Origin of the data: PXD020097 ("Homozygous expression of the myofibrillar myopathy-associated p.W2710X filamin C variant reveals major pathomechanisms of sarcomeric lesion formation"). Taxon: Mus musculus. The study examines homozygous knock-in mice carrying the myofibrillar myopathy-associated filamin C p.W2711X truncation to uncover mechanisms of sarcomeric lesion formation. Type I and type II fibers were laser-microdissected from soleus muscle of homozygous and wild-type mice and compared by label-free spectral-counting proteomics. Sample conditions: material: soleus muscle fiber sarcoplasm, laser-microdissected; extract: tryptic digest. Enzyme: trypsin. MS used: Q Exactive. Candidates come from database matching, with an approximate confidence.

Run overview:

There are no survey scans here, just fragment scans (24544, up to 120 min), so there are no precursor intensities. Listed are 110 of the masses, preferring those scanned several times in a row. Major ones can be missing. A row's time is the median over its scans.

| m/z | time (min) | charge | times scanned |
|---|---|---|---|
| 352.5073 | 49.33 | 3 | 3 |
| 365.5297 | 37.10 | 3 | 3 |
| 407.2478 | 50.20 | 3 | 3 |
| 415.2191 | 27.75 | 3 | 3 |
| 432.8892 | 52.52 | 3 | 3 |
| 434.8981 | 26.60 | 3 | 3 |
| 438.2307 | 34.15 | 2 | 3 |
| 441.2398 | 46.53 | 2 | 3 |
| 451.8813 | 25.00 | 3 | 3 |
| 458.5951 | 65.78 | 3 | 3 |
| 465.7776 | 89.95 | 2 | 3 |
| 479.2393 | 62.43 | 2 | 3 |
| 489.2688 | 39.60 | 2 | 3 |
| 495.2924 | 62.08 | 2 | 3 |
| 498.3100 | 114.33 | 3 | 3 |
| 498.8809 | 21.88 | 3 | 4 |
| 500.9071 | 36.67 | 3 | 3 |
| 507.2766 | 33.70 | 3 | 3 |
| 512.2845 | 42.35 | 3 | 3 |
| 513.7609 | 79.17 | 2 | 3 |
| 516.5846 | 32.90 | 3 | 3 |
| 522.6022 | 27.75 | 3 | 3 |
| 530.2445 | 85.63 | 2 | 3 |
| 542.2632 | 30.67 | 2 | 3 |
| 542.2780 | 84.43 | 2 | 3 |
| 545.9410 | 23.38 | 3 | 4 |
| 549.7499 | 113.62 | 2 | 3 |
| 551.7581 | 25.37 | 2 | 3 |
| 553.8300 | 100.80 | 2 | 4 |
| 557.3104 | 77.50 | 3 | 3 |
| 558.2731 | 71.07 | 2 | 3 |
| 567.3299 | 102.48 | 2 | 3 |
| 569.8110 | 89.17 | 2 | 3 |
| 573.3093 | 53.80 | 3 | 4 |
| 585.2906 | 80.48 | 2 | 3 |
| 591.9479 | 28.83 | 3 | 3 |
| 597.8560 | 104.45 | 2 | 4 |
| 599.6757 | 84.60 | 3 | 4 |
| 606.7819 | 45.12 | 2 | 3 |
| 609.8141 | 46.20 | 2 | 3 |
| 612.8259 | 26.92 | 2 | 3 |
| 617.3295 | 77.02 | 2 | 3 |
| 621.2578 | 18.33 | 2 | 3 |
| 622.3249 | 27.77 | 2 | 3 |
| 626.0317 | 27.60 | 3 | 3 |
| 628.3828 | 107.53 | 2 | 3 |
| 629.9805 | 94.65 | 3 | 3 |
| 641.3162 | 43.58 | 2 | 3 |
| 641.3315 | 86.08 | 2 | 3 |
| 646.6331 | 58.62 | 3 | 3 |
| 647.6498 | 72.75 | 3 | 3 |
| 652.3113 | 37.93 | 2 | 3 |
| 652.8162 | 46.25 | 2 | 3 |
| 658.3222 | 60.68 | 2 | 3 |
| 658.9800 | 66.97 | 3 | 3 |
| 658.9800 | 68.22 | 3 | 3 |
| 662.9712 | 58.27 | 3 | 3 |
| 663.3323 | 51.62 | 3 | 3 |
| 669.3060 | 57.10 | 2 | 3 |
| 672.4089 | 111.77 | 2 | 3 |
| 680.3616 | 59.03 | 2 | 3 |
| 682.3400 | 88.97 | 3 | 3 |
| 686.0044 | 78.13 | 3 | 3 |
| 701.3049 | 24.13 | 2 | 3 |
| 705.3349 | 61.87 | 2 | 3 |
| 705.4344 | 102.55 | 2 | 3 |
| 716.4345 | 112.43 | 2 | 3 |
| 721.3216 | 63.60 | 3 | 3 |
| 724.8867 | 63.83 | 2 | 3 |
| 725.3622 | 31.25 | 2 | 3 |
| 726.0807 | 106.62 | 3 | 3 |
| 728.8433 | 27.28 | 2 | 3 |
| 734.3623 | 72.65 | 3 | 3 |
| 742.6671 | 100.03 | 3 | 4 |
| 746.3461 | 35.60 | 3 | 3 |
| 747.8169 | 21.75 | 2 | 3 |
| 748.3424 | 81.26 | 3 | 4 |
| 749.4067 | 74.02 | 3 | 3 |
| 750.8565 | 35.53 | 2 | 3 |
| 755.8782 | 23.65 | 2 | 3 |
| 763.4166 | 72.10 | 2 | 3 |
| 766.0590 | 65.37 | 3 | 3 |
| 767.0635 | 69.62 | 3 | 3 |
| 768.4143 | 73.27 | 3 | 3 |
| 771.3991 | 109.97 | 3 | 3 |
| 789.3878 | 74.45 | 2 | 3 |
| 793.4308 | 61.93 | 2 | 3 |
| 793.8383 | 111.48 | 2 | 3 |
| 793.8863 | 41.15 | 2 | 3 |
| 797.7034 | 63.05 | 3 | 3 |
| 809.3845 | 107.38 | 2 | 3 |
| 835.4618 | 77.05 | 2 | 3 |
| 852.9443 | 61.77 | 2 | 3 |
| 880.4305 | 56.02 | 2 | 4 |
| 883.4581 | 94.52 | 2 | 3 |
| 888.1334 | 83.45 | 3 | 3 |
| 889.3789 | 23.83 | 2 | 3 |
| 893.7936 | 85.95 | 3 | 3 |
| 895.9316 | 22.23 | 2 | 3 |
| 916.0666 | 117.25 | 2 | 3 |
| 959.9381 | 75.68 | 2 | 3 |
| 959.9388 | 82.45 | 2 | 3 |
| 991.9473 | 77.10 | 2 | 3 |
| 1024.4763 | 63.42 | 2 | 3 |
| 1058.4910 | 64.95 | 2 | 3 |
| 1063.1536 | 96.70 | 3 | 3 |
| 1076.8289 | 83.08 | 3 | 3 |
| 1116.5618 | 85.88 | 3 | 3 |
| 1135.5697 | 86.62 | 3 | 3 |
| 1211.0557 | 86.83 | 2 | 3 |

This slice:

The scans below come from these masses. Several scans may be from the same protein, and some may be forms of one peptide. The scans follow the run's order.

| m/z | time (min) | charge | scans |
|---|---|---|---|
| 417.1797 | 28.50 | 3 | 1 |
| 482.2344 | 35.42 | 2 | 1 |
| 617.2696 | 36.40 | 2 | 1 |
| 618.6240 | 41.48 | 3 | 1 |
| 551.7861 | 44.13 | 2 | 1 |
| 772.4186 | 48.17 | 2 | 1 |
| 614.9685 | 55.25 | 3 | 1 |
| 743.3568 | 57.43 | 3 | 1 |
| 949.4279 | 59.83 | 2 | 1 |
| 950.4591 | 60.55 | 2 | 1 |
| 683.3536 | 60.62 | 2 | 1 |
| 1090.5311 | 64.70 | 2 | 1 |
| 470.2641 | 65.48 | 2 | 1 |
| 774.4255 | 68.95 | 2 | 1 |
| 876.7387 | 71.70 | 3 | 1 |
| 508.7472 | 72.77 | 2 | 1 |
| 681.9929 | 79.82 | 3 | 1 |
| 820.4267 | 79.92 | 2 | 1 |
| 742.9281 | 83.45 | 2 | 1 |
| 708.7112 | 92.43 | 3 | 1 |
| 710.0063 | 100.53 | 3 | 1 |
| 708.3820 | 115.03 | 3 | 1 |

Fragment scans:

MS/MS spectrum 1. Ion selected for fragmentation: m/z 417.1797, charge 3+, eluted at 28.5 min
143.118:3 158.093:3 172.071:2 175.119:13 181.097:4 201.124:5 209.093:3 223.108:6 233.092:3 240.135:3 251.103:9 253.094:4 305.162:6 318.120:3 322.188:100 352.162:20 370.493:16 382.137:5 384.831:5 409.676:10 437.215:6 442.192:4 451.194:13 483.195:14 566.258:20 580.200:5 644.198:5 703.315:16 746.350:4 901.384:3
Interpretation: NGLM[Oxidation]DHEDFR
Reliability: near certain, 99%
Other contenders: -
From: Alpha-actinin-2 (Actn2, Q9JI91)
Matched peaks:
143.118 3 n/a
158.093 3 y1-NH3
172.071 2 b2
175.119 13 y1
181.097 4 n/a
201.124 5 n/a
209.093 3 n/a
223.108 6 n/a
233.092 3 n/a
240.135 3 n/a
251.103 9 n/a
253.094 4 internal DH
305.162 6 y2-NH3
318.120 3 n/a
322.188 100 y2
352.162 20 y5++
370.493 16 n/a
382.137 5 internal DHE
384.831 5 n/a
409.676 10 y6++
437.215 6 y3
442.192 4 n/a
451.194 13 y7-CH4SO++
483.195 14 y7++
566.258 20 y4
580.200 5 n/a
644.198 5 n/a
703.315 16 y5
746.350 4 n/a
901.384 3 y7-CH4SO

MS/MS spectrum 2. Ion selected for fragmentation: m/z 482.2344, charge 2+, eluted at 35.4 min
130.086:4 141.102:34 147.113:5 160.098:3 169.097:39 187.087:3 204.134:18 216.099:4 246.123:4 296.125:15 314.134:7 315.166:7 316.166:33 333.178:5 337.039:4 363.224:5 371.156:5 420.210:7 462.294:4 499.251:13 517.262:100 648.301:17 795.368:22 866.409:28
Interpretation: PAFMPSEGK
Reliability: near certain, 99%
Other contenders: -
From: Alpha-actinin-2 (Actn2, Q9JI91) (or a close relative)
Matched peaks:
130.086 4 y1-NH3
141.102 34 a2
147.113 5 y1
160.098 3 n/a
169.097 39 b2
187.087 3 n/a
204.134 18 y2
216.099 4 n/a
246.123 4 n/a
296.125 15 internal PSE-H2O
314.134 7 internal PSE
315.166 7 y3-H2O
316.166 33 b3
333.178 5 y3
337.039 4 n/a
363.224 5 n/a
371.156 5 internal PSEG
420.210 7 y4
462.294 4 n/a
499.251 13 y5-H2O
517.262 100 y5
648.301 17 y6
795.368 22 y7
866.409 28 y8

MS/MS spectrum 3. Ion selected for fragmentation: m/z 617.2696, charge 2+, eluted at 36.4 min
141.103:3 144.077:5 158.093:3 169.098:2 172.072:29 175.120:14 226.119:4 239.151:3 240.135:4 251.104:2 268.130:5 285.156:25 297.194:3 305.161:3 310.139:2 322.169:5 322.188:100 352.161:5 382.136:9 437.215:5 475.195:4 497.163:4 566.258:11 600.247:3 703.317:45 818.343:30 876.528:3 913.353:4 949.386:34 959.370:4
Compared with scan 1, this peptide measures about 15.99 Da lighter. Recurring here: scan 1's b2, y1, y2, y3, y4, y5 and y5++. Shifted by that mass, divided by the ion's charge: scan 1's y7++ to 475.20.
Interpretation: NGLMDHEDFR
Reliability: near certain, 99%
Other contenders: -
From: Alpha-actinin-2 (Actn2, Q9JI91)
Matched peaks:
141.103 3 n/a
144.077 5 a2
158.093 3 y1-NH3
169.098 2 n/a
172.072 29 b2
175.120 14 y1
226.119 4 n/a
239.151 3 n/a
240.135 4 n/a
251.104 2 n/a
268.130 5 b3-NH3
285.156 25 b3
297.194 3 n/a
305.161 3 y2-NH3
310.139 2 n/a
322.169 5 n/a
322.188 100 y2
352.161 5 y5++
382.136 9 internal DHE
437.215 5 y3
475.195 4 y7++
497.163 4 internal DHED
566.258 11 y4
600.247 3 n/a
703.317 45 y5
818.343 30 y6
876.528 3 n/a
913.353 4 n/a
949.386 34 y7
959.370 4 n/a

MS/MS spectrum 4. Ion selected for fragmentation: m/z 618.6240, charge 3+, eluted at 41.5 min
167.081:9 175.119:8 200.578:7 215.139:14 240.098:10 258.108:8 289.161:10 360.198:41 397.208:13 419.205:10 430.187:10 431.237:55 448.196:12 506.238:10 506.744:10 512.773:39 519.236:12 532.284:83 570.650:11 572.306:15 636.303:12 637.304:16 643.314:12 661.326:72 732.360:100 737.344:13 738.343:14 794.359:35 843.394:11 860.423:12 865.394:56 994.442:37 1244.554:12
Interpretation: FYHAFAGAEQAETAANR
Reliability: near certain, 99%
Other contenders: -
From: Alpha-actinin-2 (Actn2, Q9JI91) (or a close relative)
Matched peaks:
167.081 9 n/a
175.119 8 y1
200.578 7 n/a
215.139 14 n/a
240.098 10 internal EQ-H2O
258.108 8 internal EQ
289.161 10 y2
360.198 41 y3
397.208 13 n/a
419.205 10 n/a
430.187 10 b3-H2O
431.237 55 y4
448.196 12 b3
506.238 10 n/a
506.744 10 n/a
512.773 39 n/a
519.236 12 b4
532.284 83 y5
570.650 11 n/a
572.306 15 n/a
636.303 12 n/a
637.304 16 n/a
643.314 12 y6-H2O
661.326 72 y6
732.360 100 y7
737.344 13 b6
738.343 14 n/a
794.359 35 b7
843.394 11 y8-NH3
860.423 12 y8
865.394 56 b8
994.442 37 b9
1244.554 12 n/a

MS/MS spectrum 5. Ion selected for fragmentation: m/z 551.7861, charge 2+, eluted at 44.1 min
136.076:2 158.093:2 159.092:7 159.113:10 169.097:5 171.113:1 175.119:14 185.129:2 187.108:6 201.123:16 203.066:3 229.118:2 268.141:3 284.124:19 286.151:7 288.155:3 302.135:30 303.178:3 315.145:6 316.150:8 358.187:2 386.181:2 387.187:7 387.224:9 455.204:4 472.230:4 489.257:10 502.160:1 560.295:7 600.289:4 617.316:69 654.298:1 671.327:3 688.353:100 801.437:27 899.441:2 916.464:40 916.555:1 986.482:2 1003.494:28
Interpretation: VSDIAGAWQR
Reliability: near certain, 99%
Other contenders: -
From: Alpha-actinin-2 (Actn2, Q9JI91)
Matched peaks:
136.076 2 n/a
158.093 2 y1-NH3
159.092 7 immonium W
159.113 10 a2
169.097 5 b2-H2O
171.113 1 n/a
175.119 14 y1
185.129 2 internal IA
187.108 6 b2
201.123 16 internal DI-CO
203.066 3 internal SD
229.118 2 internal DI
268.141 3 n/a
284.124 19 b3-H2O
286.151 7 y2-NH3
288.155 3 n/a
302.135 30 b3
303.178 3 y2
315.145 6 internal WQ
316.150 8 internal SDI
358.187 2 n/a
386.181 2 internal AWQ
387.187 7 internal SDIA
387.224 9 n/a
455.204 4 n/a
472.230 4 y3-NH3
489.257 10 y3
502.160 1 n/a
560.295 7 y4
600.289 4 y5-NH3
617.316 69 y5
654.298 1 n/a
671.327 3 y6-NH3
688.353 100 y6
801.437 27 y7
899.441 2 y8-NH3
916.464 40 y8
916.555 1 n/a
986.482 2 n/a
1003.494 28 y9

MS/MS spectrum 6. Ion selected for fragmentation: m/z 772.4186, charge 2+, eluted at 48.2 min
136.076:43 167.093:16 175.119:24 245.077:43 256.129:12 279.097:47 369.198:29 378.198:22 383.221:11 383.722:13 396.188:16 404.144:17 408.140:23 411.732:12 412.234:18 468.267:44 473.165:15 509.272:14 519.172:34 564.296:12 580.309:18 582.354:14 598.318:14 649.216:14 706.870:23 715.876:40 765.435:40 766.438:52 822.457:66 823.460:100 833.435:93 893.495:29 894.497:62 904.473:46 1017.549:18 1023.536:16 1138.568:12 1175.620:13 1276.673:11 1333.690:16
Interpretation: IPGTGTLAPTASVSGSK
Reliability: near certain, 99%
Other contenders: -
From: Reticulon-2 (Rtn2, O70622)
Matched peaks:
136.076 43 n/a
167.093 16 n/a
175.119 24 n/a
245.077 43 n/a
256.129 12 internal PGT
279.097 47 n/a
369.198 29 n/a
378.198 22 y4
383.221 11 n/a
383.722 13 n/a
396.188 16 n/a
404.144 17 n/a
408.140 23 n/a
411.732 12 n/a
412.234 18 n/a
468.267 44 n/a
473.165 15 n/a
509.272 14 b6-H2O
519.172 34 n/a
564.296 12 y6
580.309 18 n/a
582.354 14 n/a
598.318 14 n/a
649.216 14 n/a
706.870 23 y16-H2O++
715.876 40 y16++
765.435 40 n/a
766.438 52 n/a
822.457 66 n/a
823.460 100 n/a
833.435 93 y9
893.495 29 n/a
894.497 62 n/a
904.473 46 y10
1017.549 18 y11
1023.536 16 n/a
1138.568 12 n/a
1175.620 13 y13
1276.673 11 y14
1333.690 16 y15

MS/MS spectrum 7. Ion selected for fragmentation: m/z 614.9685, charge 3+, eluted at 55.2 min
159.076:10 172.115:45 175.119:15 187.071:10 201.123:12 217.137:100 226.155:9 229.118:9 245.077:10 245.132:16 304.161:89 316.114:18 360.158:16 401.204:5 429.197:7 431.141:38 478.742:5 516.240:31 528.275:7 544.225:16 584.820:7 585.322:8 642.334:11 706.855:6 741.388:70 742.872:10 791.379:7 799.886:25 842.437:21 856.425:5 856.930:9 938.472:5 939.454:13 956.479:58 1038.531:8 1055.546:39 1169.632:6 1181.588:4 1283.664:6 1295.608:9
Interpretation: MLDAEDIVNTPKPDER
Reliability: near certain, 99%
Other contenders: -
From: Alpha-actinin-2 (Actn2, Q9JI91)
Matched peaks:
159.076 10 internal DA-CO
172.115 45 n/a
175.119 15 y1
187.071 10 internal DA
201.123 12 internal LD-CO
217.137 100 a2
226.155 9 internal PK
229.118 9 internal LD
245.077 10 internal ED
245.132 16 b2
304.161 89 y2
316.114 18 internal DAE
360.158 16 b3
401.204 5 n/a
429.197 7 internal LDAE
431.141 38 internal DAED
478.742 5 y8++
516.240 31 y4
528.275 7 y9++
544.225 16 n/a
584.820 7 y10++
585.322 8 y10++ 13C
642.334 11 y11++
706.855 6 y12++
741.388 70 y6
742.872 10 n/a
791.379 7 y14-NH3++
799.886 25 y14++
842.437 21 y7
856.425 5 y15++
856.930 9 y15++ 13C
938.472 5 y8-H2O
939.454 13 y8-NH3
956.479 58 y8
1038.531 8 n/a
1055.546 39 y9
1169.632 6 n/a
1181.588 4 n/a
1283.664 6 y11
1295.608 9 n/a

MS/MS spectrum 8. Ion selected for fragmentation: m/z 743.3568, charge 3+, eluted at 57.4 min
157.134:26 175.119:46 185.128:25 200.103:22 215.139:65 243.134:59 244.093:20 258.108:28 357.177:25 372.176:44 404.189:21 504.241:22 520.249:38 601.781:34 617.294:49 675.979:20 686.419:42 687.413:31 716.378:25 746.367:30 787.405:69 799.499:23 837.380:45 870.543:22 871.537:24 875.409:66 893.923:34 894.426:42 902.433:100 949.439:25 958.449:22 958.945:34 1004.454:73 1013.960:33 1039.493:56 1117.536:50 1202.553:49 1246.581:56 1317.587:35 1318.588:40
Interpretation: IAQELNELDYHDAVNVNDR
Reliability: near certain, 99%
Other contenders: -
From: Alpha-actinin-2 (Actn2, Q9JI91)
Matched peaks:
157.134 26 a2
175.119 46 y1
185.128 25 b2
200.103 22 internal AQ
215.139 65 internal EL-CO
243.134 59 internal EL
244.093 20 internal NE
258.108 28 internal QE
357.177 25 internal ELN
372.176 44 n/a
404.189 21 y3
504.241 22 n/a
520.249 38 y9++
601.781 34 y10++
617.294 49 n/a
675.979 20 n/a
686.419 42 n/a
687.413 31 n/a
716.378 25 n/a
746.367 30 n/a
787.405 69 y7
799.499 23 n/a
837.380 45 y14++
870.543 22 n/a
871.537 24 n/a
875.409 66 n/a
893.923 34 y15++
894.426 42 y15++ 13C
902.433 100 y8
949.439 25 y16-H2O++
958.449 22 y16++
958.945 34 y16++ 13C
1004.454 73 n/a
1013.960 33 y17-NH3++
1039.493 56 y9
1117.536 50 n/a
1202.553 49 y10
1246.581 56 n/a
1317.587 35 y11
1318.588 40 y11 13C

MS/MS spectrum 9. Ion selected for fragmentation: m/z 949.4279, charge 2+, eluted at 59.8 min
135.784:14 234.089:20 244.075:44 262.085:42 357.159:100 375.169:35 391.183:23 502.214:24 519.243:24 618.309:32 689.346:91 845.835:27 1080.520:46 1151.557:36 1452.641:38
Interpretation: C[Carbamidomethyl]TLADDAAYEVAVQDEK
Reliability: near certain, 99%
Other contenders: -
From: Myosin-binding protein C, fast-type (Mybpc2, Q5XKE0)
Matched peaks:
135.784 14 n/a
234.089 20 a2
244.075 44 b2-H2O
262.085 42 b2
357.159 100 b3-H2O
375.169 35 b3
391.183 23 y3
502.214 24 y4-NH3
519.243 24 y4
618.309 32 y5
689.346 91 y6
845.835 27 n/a
1080.520 46 y9
1151.557 36 y10
1452.641 38 y13

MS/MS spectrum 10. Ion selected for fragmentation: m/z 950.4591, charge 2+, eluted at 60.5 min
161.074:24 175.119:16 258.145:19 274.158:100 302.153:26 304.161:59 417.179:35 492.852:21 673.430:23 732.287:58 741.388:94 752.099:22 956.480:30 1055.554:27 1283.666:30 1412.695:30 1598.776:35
Against scan 7, this peptide measures about 57.02 Da heavier. The peaks in common include that scan's y1, y2, y6, y8, y9 and y11. Moved by the same mass: scan 7's b2 to 302.15, b3 to 417.18.
Interpretation: [Carbamidomethyl]-MLDAEDIVNTPKPDER
Reliability: likely, 65%
Other contenders: M[Carbamidomethyl]LDAEDIVNTPKPDER [long shot, 5%]
From: Alpha-actinin-2 (Actn2, Q9JI91), if the peptide is right
Matched peaks under the best match:
161.074 24 a1
175.119 16 y1
258.145 19 n/a
274.158 100 a2
302.153 26 b2
304.161 59 y2
417.179 35 b3
492.852 21 n/a
673.430 23 n/a
732.287 58 b6
741.388 94 y6
752.099 22 n/a
956.480 30 y8
1055.554 27 y9
1283.666 30 y11
1412.695 30 y12
1598.776 35 y14

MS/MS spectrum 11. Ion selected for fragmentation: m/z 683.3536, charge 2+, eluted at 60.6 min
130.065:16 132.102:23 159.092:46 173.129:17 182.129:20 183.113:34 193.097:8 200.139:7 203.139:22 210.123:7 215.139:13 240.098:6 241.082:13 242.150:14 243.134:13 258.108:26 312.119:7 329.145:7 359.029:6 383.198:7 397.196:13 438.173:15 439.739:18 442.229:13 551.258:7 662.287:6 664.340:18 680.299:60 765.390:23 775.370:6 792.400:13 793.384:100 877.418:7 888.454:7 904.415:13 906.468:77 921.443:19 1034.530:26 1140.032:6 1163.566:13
Interpretation: LEGDHQLIQEAL
Reliability: near certain, 99%
Other contenders: -
From: Alpha-actinin-2 (Actn2, Q9JI91)
Matched peaks:
130.065 16 n/a
132.102 23 y1
159.092 46 n/a
173.129 17 n/a
182.129 20 n/a
183.113 34 n/a
193.097 8 n/a
200.139 7 n/a
203.139 22 y2
210.123 7 n/a
215.139 13 a2
240.098 6 internal QE-H2O
241.082 13 n/a
242.150 14 internal QL
243.134 13 b2
258.108 26 internal QE
312.119 7 n/a
329.145 7 internal QEA
359.029 6 n/a
383.198 7 n/a
397.196 13 b7++
438.173 15 internal GDHQ
439.739 18 n/a
442.229 13 y4-H2O
551.258 7 n/a
662.287 6 b6-H2O
664.340 18 n/a
680.299 60 b6
765.390 23 a7
775.370 6 b7-H2O
792.400 13 n/a
793.384 100 b7
877.418 7 n/a
888.454 7 b8-H2O
904.415 13 n/a
906.468 77 b8
921.443 19 n/a
1034.530 26 b9
1140.032 6 n/a
1163.566 13 b10

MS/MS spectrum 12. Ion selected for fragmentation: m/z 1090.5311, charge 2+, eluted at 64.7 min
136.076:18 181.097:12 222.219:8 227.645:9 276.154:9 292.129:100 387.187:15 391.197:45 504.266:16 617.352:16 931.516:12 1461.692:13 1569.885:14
Interpretation: YQVITNGGQC[Carbamidomethyl]EAELIVEEK
Reliability: very likely, 90%
Other contenders: -
From: Myosin-binding protein C, fast-type (Mybpc2, Q5XKE0)
Matched peaks:
136.076 18 immonium Y
181.097 12 n/a
222.219 8 n/a
227.645 9 n/a
276.154 9 y2
292.129 100 b2
387.187 15 y3-H2O
391.197 45 b3
504.266 16 y4
617.352 16 y5
931.516 12 n/a
1461.692 13 y13
1569.885 14 n/a

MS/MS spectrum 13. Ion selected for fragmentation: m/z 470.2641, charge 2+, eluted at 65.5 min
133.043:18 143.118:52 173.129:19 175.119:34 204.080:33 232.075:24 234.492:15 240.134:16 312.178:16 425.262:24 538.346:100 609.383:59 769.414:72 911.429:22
Interpretation: GLC[Carbamidomethyl]ALIHR
Reliability: near certain, 99%
Other contenders: -
From: Alpha-actinin-2 (Actn2, Q9JI91)
Matched peaks:
133.043 18 immonium C(cam)
143.118 52 a2
173.129 19 n/a
175.119 34 y1
204.080 33 internal C[Carbamidomethyl]A-CO
232.075 24 internal C[Carbamidomethyl]A
234.492 15 n/a
240.134 16 n/a
312.178 16 y2
425.262 24 y3
538.346 100 y4
609.383 59 y5
769.414 72 y6
911.429 22 n/a

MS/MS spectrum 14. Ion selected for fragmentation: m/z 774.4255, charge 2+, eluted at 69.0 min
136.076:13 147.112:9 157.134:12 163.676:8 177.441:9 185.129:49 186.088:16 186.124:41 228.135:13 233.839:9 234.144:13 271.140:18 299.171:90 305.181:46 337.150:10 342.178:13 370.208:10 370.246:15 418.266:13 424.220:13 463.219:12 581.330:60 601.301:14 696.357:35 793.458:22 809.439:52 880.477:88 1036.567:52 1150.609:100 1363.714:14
Interpretation: IANVNK[Formyl]ALDYIASK
Reliability: very likely, 90%
Other contenders: -
From: Alpha-actinin-2 (Actn2, Q9JI91)
Matched peaks:
136.076 13 immonium Y
147.112 9 y1
157.134 12 a2
163.676 8 n/a
177.441 9 n/a
185.129 49 b2
186.088 16 internal AN
186.124 41 n/a
228.135 13 internal K[Formyl]A
233.839 9 n/a
234.144 13 y2
271.140 18 internal NK[Formyl]
299.171 90 b3
305.181 46 y3
337.150 10 n/a
342.178 13 internal NK[Formyl]A
370.208 10 b7++
370.246 15 n/a
418.266 13 y4
424.220 13 n/a
463.219 12 internal ALDY
581.330 60 y5
601.301 14 n/a
696.357 35 y6
793.458 22 n/a
809.439 52 y7
880.477 88 y8
1036.567 52 y9
1150.609 100 y10
1363.714 14 y12

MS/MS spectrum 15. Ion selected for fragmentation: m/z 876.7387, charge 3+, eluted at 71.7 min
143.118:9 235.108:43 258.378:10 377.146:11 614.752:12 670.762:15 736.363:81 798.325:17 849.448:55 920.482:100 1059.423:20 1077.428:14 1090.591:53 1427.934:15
Interpretation: DFNSNSHSSTFDAGAGIALNDNFVK
Reliability: very likely, 90%
Other contenders: -
From: Glyceraldehyde-3-phosphate dehydrogenase (Gapdh, P16858)
Matched peaks:
143.118 9 n/a
235.108 43 a2
258.378 10 n/a
377.146 11 b3
614.752 12 n/a
670.762 15 n/a
736.363 81 y6
798.325 17 b16++
849.448 55 y7
920.482 100 y8
1059.423 20 b10-H2O
1077.428 14 b10
1090.591 53 y10
1427.934 15 n/a

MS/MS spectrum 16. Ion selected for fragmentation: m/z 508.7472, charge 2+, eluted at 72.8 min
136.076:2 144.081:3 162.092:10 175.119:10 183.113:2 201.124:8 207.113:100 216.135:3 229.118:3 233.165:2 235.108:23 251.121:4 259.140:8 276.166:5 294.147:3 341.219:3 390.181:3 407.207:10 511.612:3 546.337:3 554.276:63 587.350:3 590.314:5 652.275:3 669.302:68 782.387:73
Interpretation: SFIDFMTR
Reliability: near certain, 99%
Other contenders: -
From: Alpha-actinin-2 (Actn2, Q9JI91)
Matched peaks:
136.076 2 n/a
144.081 3 n/a
162.092 10 n/a
175.119 10 y1
183.113 2 n/a
201.124 8 internal ID-CO
207.113 100 a2
216.135 3 n/a
229.118 3 internal ID
233.165 2 n/a
235.108 23 b2
251.121 4 n/a
259.140 8 y2-NH3
276.166 5 y2
294.147 3 n/a
341.219 3 n/a
390.181 3 y3-NH3
407.207 10 y3
511.612 3 n/a
546.337 3 n/a
554.276 63 y4
587.350 3 n/a
590.314 5 n/a
652.275 3 y5-NH3
669.302 68 y5
782.387 73 y6

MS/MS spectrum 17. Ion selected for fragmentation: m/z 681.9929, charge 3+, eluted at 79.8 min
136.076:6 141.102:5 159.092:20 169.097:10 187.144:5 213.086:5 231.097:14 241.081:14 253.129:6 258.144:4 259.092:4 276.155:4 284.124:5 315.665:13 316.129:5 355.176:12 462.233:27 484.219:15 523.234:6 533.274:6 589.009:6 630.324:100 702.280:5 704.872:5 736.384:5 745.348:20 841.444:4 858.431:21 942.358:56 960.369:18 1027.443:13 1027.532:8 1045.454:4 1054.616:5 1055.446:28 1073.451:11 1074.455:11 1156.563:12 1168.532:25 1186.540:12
Interpretation: EEEWDRDLLLDPAWEK
Reliability: near certain, 99%
Other contenders: -
From: Alpha-actinin-2 (Actn2, Q9JI91)
Matched peaks:
136.076 6 n/a
141.102 5 internal PA-CO
159.092 20 immonium W
169.097 10 internal PA
187.144 5 n/a
213.086 5 internal DP
231.097 14 a2
241.081 14 b2-H2O
253.129 6 n/a
258.144 4 y2-H2O
259.092 4 b2
276.155 4 y2
284.124 5 internal DPA
315.665 13 y5++
316.129 5 internal EW
355.176 12 internal PAW
462.233 27 y3
484.219 15 internal PAWE
523.234 6 n/a
533.274 6 y4
589.009 6 n/a
630.324 100 y5
702.280 5 n/a
704.872 5 n/a
736.384 5 n/a
745.348 20 y6
841.444 4 n/a
858.431 21 y7
942.358 56 b7-H2O
960.369 18 b7
1027.443 13 n/a
1027.532 8 n/a
1045.454 4 a8
1054.616 5 n/a
1055.446 28 b8-H2O
1073.451 11 b8
1074.455 11 b8 13C
1156.563 12 n/a
1168.532 25 b9-H2O
1186.540 12 b9

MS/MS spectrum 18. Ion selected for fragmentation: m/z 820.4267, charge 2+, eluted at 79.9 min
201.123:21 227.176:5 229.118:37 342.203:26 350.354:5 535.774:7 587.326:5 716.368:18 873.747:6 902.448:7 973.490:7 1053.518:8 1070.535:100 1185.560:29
Interpretation: DLLLDPAWEK[Formyl]QQR
Reliability: very likely, 85%
Other contenders: -
From: Alpha-actinin-2 (Actn2, Q9JI91) (or a close relative)
Matched peaks:
201.123 21 a2
227.176 5 internal LL
229.118 37 b2
342.203 26 b3
350.354 5 n/a
535.774 7 y8++
587.326 5 y4
716.368 18 y5
873.747 6 n/a
902.448 7 y6
973.490 7 y7
1053.518 8 b9
1070.535 100 y8
1185.560 29 y9

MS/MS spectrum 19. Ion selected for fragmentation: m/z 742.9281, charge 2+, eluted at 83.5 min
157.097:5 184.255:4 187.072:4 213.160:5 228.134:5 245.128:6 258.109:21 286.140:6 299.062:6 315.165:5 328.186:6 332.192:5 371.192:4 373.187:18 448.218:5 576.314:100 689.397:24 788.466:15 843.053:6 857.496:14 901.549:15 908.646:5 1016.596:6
Interpretation: VGEALNLVIPFQGK
Reliability: near certain, 99%
Other contenders: -
From: Myosin-binding protein C, fast-type (Mybpc2, Q5XKE0)
Matched peaks:
157.097 5 b2
184.255 4 n/a
187.072 4 internal GE
213.160 5 internal LV
228.134 5 internal LN
245.128 6 internal PF
258.109 21 internal GEA
286.140 6 b3
299.062 6 n/a
315.165 5 y3-NH3
328.186 6 n/a
332.192 5 y3
371.192 4 internal GEAL
373.187 18 internal PFQ
448.218 5 n/a
576.314 100 y5
689.397 24 y6
788.466 15 y7
843.053 6 n/a
857.496 14 n/a
901.549 15 y8
908.646 5 n/a
1016.596 6 n/a

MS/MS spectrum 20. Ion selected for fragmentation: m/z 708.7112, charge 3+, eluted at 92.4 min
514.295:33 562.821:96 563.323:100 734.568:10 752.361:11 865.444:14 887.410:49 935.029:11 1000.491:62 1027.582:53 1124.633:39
Interpretation: KKDDDDLGIPPEIWELLK
Reliability: toss-up, 60%
Other contenders: -
From: Myosin-binding protein C, fast-type (Mybpc2, Q5XKE0), if the peptide is right
Matched peaks:
514.295 33 y8++
562.821 96 y9++
563.323 100 y9++ 13C
734.568 10 n/a
752.361 11 internal PPEIWE
865.444 14 n/a
887.410 49 b8
935.029 11 n/a
1000.491 62 b9
1027.582 53 y8
1124.633 39 y9

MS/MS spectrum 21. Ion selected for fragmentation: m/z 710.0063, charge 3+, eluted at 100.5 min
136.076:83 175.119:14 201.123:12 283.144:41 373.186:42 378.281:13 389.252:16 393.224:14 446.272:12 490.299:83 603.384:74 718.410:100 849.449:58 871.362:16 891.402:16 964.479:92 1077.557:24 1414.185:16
Interpretation: GDGTNPFQAYLDMDLTLTR
Reliability: very likely, 90%
Other contenders: -
From: Reticulon-2 (Rtn2, O70622)
Matched peaks:
136.076 83 immonium Y
175.119 14 y1
201.123 12 n/a
283.144 41 n/a
373.186 42 internal PFQ
378.281 13 n/a
389.252 16 y3
393.224 14 n/a
446.272 12 n/a
490.299 83 y4
603.384 74 y5
718.410 100 y6
849.449 58 y7
871.362 16 b9-NH3
891.402 16 n/a
964.479 92 y8
1077.557 24 y9
1414.185 16 n/a

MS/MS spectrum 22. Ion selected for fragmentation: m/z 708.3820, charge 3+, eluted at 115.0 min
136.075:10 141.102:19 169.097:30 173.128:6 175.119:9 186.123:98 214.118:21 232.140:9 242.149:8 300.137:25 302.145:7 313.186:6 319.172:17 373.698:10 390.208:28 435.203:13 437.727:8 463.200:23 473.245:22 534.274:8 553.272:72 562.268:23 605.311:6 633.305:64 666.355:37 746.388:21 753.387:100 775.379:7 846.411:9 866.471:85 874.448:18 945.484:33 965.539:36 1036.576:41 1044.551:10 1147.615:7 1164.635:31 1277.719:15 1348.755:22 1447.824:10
Interpretation: no confident match

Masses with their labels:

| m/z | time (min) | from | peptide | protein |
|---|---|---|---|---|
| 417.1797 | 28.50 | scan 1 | NGLM[Oxidation]DHEDFR | Actn2 |
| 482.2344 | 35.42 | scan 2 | PAFMPSEGK | Actn2 (or a close relative) |
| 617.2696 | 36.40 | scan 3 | NGLMDHEDFR | Actn2 |
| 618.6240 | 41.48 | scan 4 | FYHAFAGAEQAETAANR | Actn2 (or a close relative) |
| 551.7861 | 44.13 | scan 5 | VSDIAGAWQR | Actn2 |
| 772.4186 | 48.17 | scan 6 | IPGTGTLAPTASVSGSK | Rtn2 |
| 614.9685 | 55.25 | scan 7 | MLDAEDIVNTPKPDER | Actn2 |
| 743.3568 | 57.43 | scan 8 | IAQELNELDYHDAVNVNDR | Actn2 |
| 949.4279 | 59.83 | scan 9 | C[Carbamidomethyl]TLADDAAYEVAVQDEK | Mybpc2 |
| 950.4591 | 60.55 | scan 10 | [Carbamidomethyl]-MLDAEDIVNTPKPDER (uncertain) | Actn2, if the peptide is right |
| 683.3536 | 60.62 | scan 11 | LEGDHQLIQEAL | Actn2 |
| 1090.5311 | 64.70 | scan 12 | YQVITNGGQC[Carbamidomethyl]EAELIVEEK | Mybpc2 |
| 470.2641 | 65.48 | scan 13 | GLC[Carbamidomethyl]ALIHR | Actn2 |
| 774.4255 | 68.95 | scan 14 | IANVNK[Formyl]ALDYIASK | Actn2 |
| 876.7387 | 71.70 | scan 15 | DFNSNSHSSTFDAGAGIALNDNFVK | Gapdh |
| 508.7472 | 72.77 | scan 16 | SFIDFMTR | Actn2 |
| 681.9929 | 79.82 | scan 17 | EEEWDRDLLLDPAWEK | Actn2 |
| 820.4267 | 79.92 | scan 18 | DLLLDPAWEK[Formyl]QQR | Actn2 (or a close relative) |
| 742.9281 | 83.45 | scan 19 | VGEALNLVIPFQGK | Mybpc2 |
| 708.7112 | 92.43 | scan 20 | KKDDDDLGIPPEIWELLK (uncertain) | Mybpc2, if the peptide is right |
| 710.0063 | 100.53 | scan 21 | GDGTNPFQAYLDMDLTLTR | Rtn2 |
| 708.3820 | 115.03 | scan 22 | unassigned | - |

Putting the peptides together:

- Scans 1, 2, 3, 4, 5, 7, 8, 11, 13, 14, 16, 17 and 18: 12 peptides of Alpha-actinin-2 (Actn2, Q9JI91). These scans cover residues 23-41, 97-110, 185-192, 228-243, 252-268, 358-366, 368-377, 464-482, 695-706, 770-779 and 813-820 of its 894 residues. 3 of the peptides could also come from a close relative. Scan 10 may belong here too.
- Scans 6 and 21: 2 peptides of Reticulon-2 (Rtn2, O70622). These scans cover residues 334-352 and 451-467 of its 471 residues.
- Scans 9, 12 and 19: 3 peptides of Myosin-binding protein C, fast-type (Mybpc2, Q5XKE0). These scans cover residues 313-329, 414-432 and 849-862 of its 1136 residues. Scan 20 may belong here too.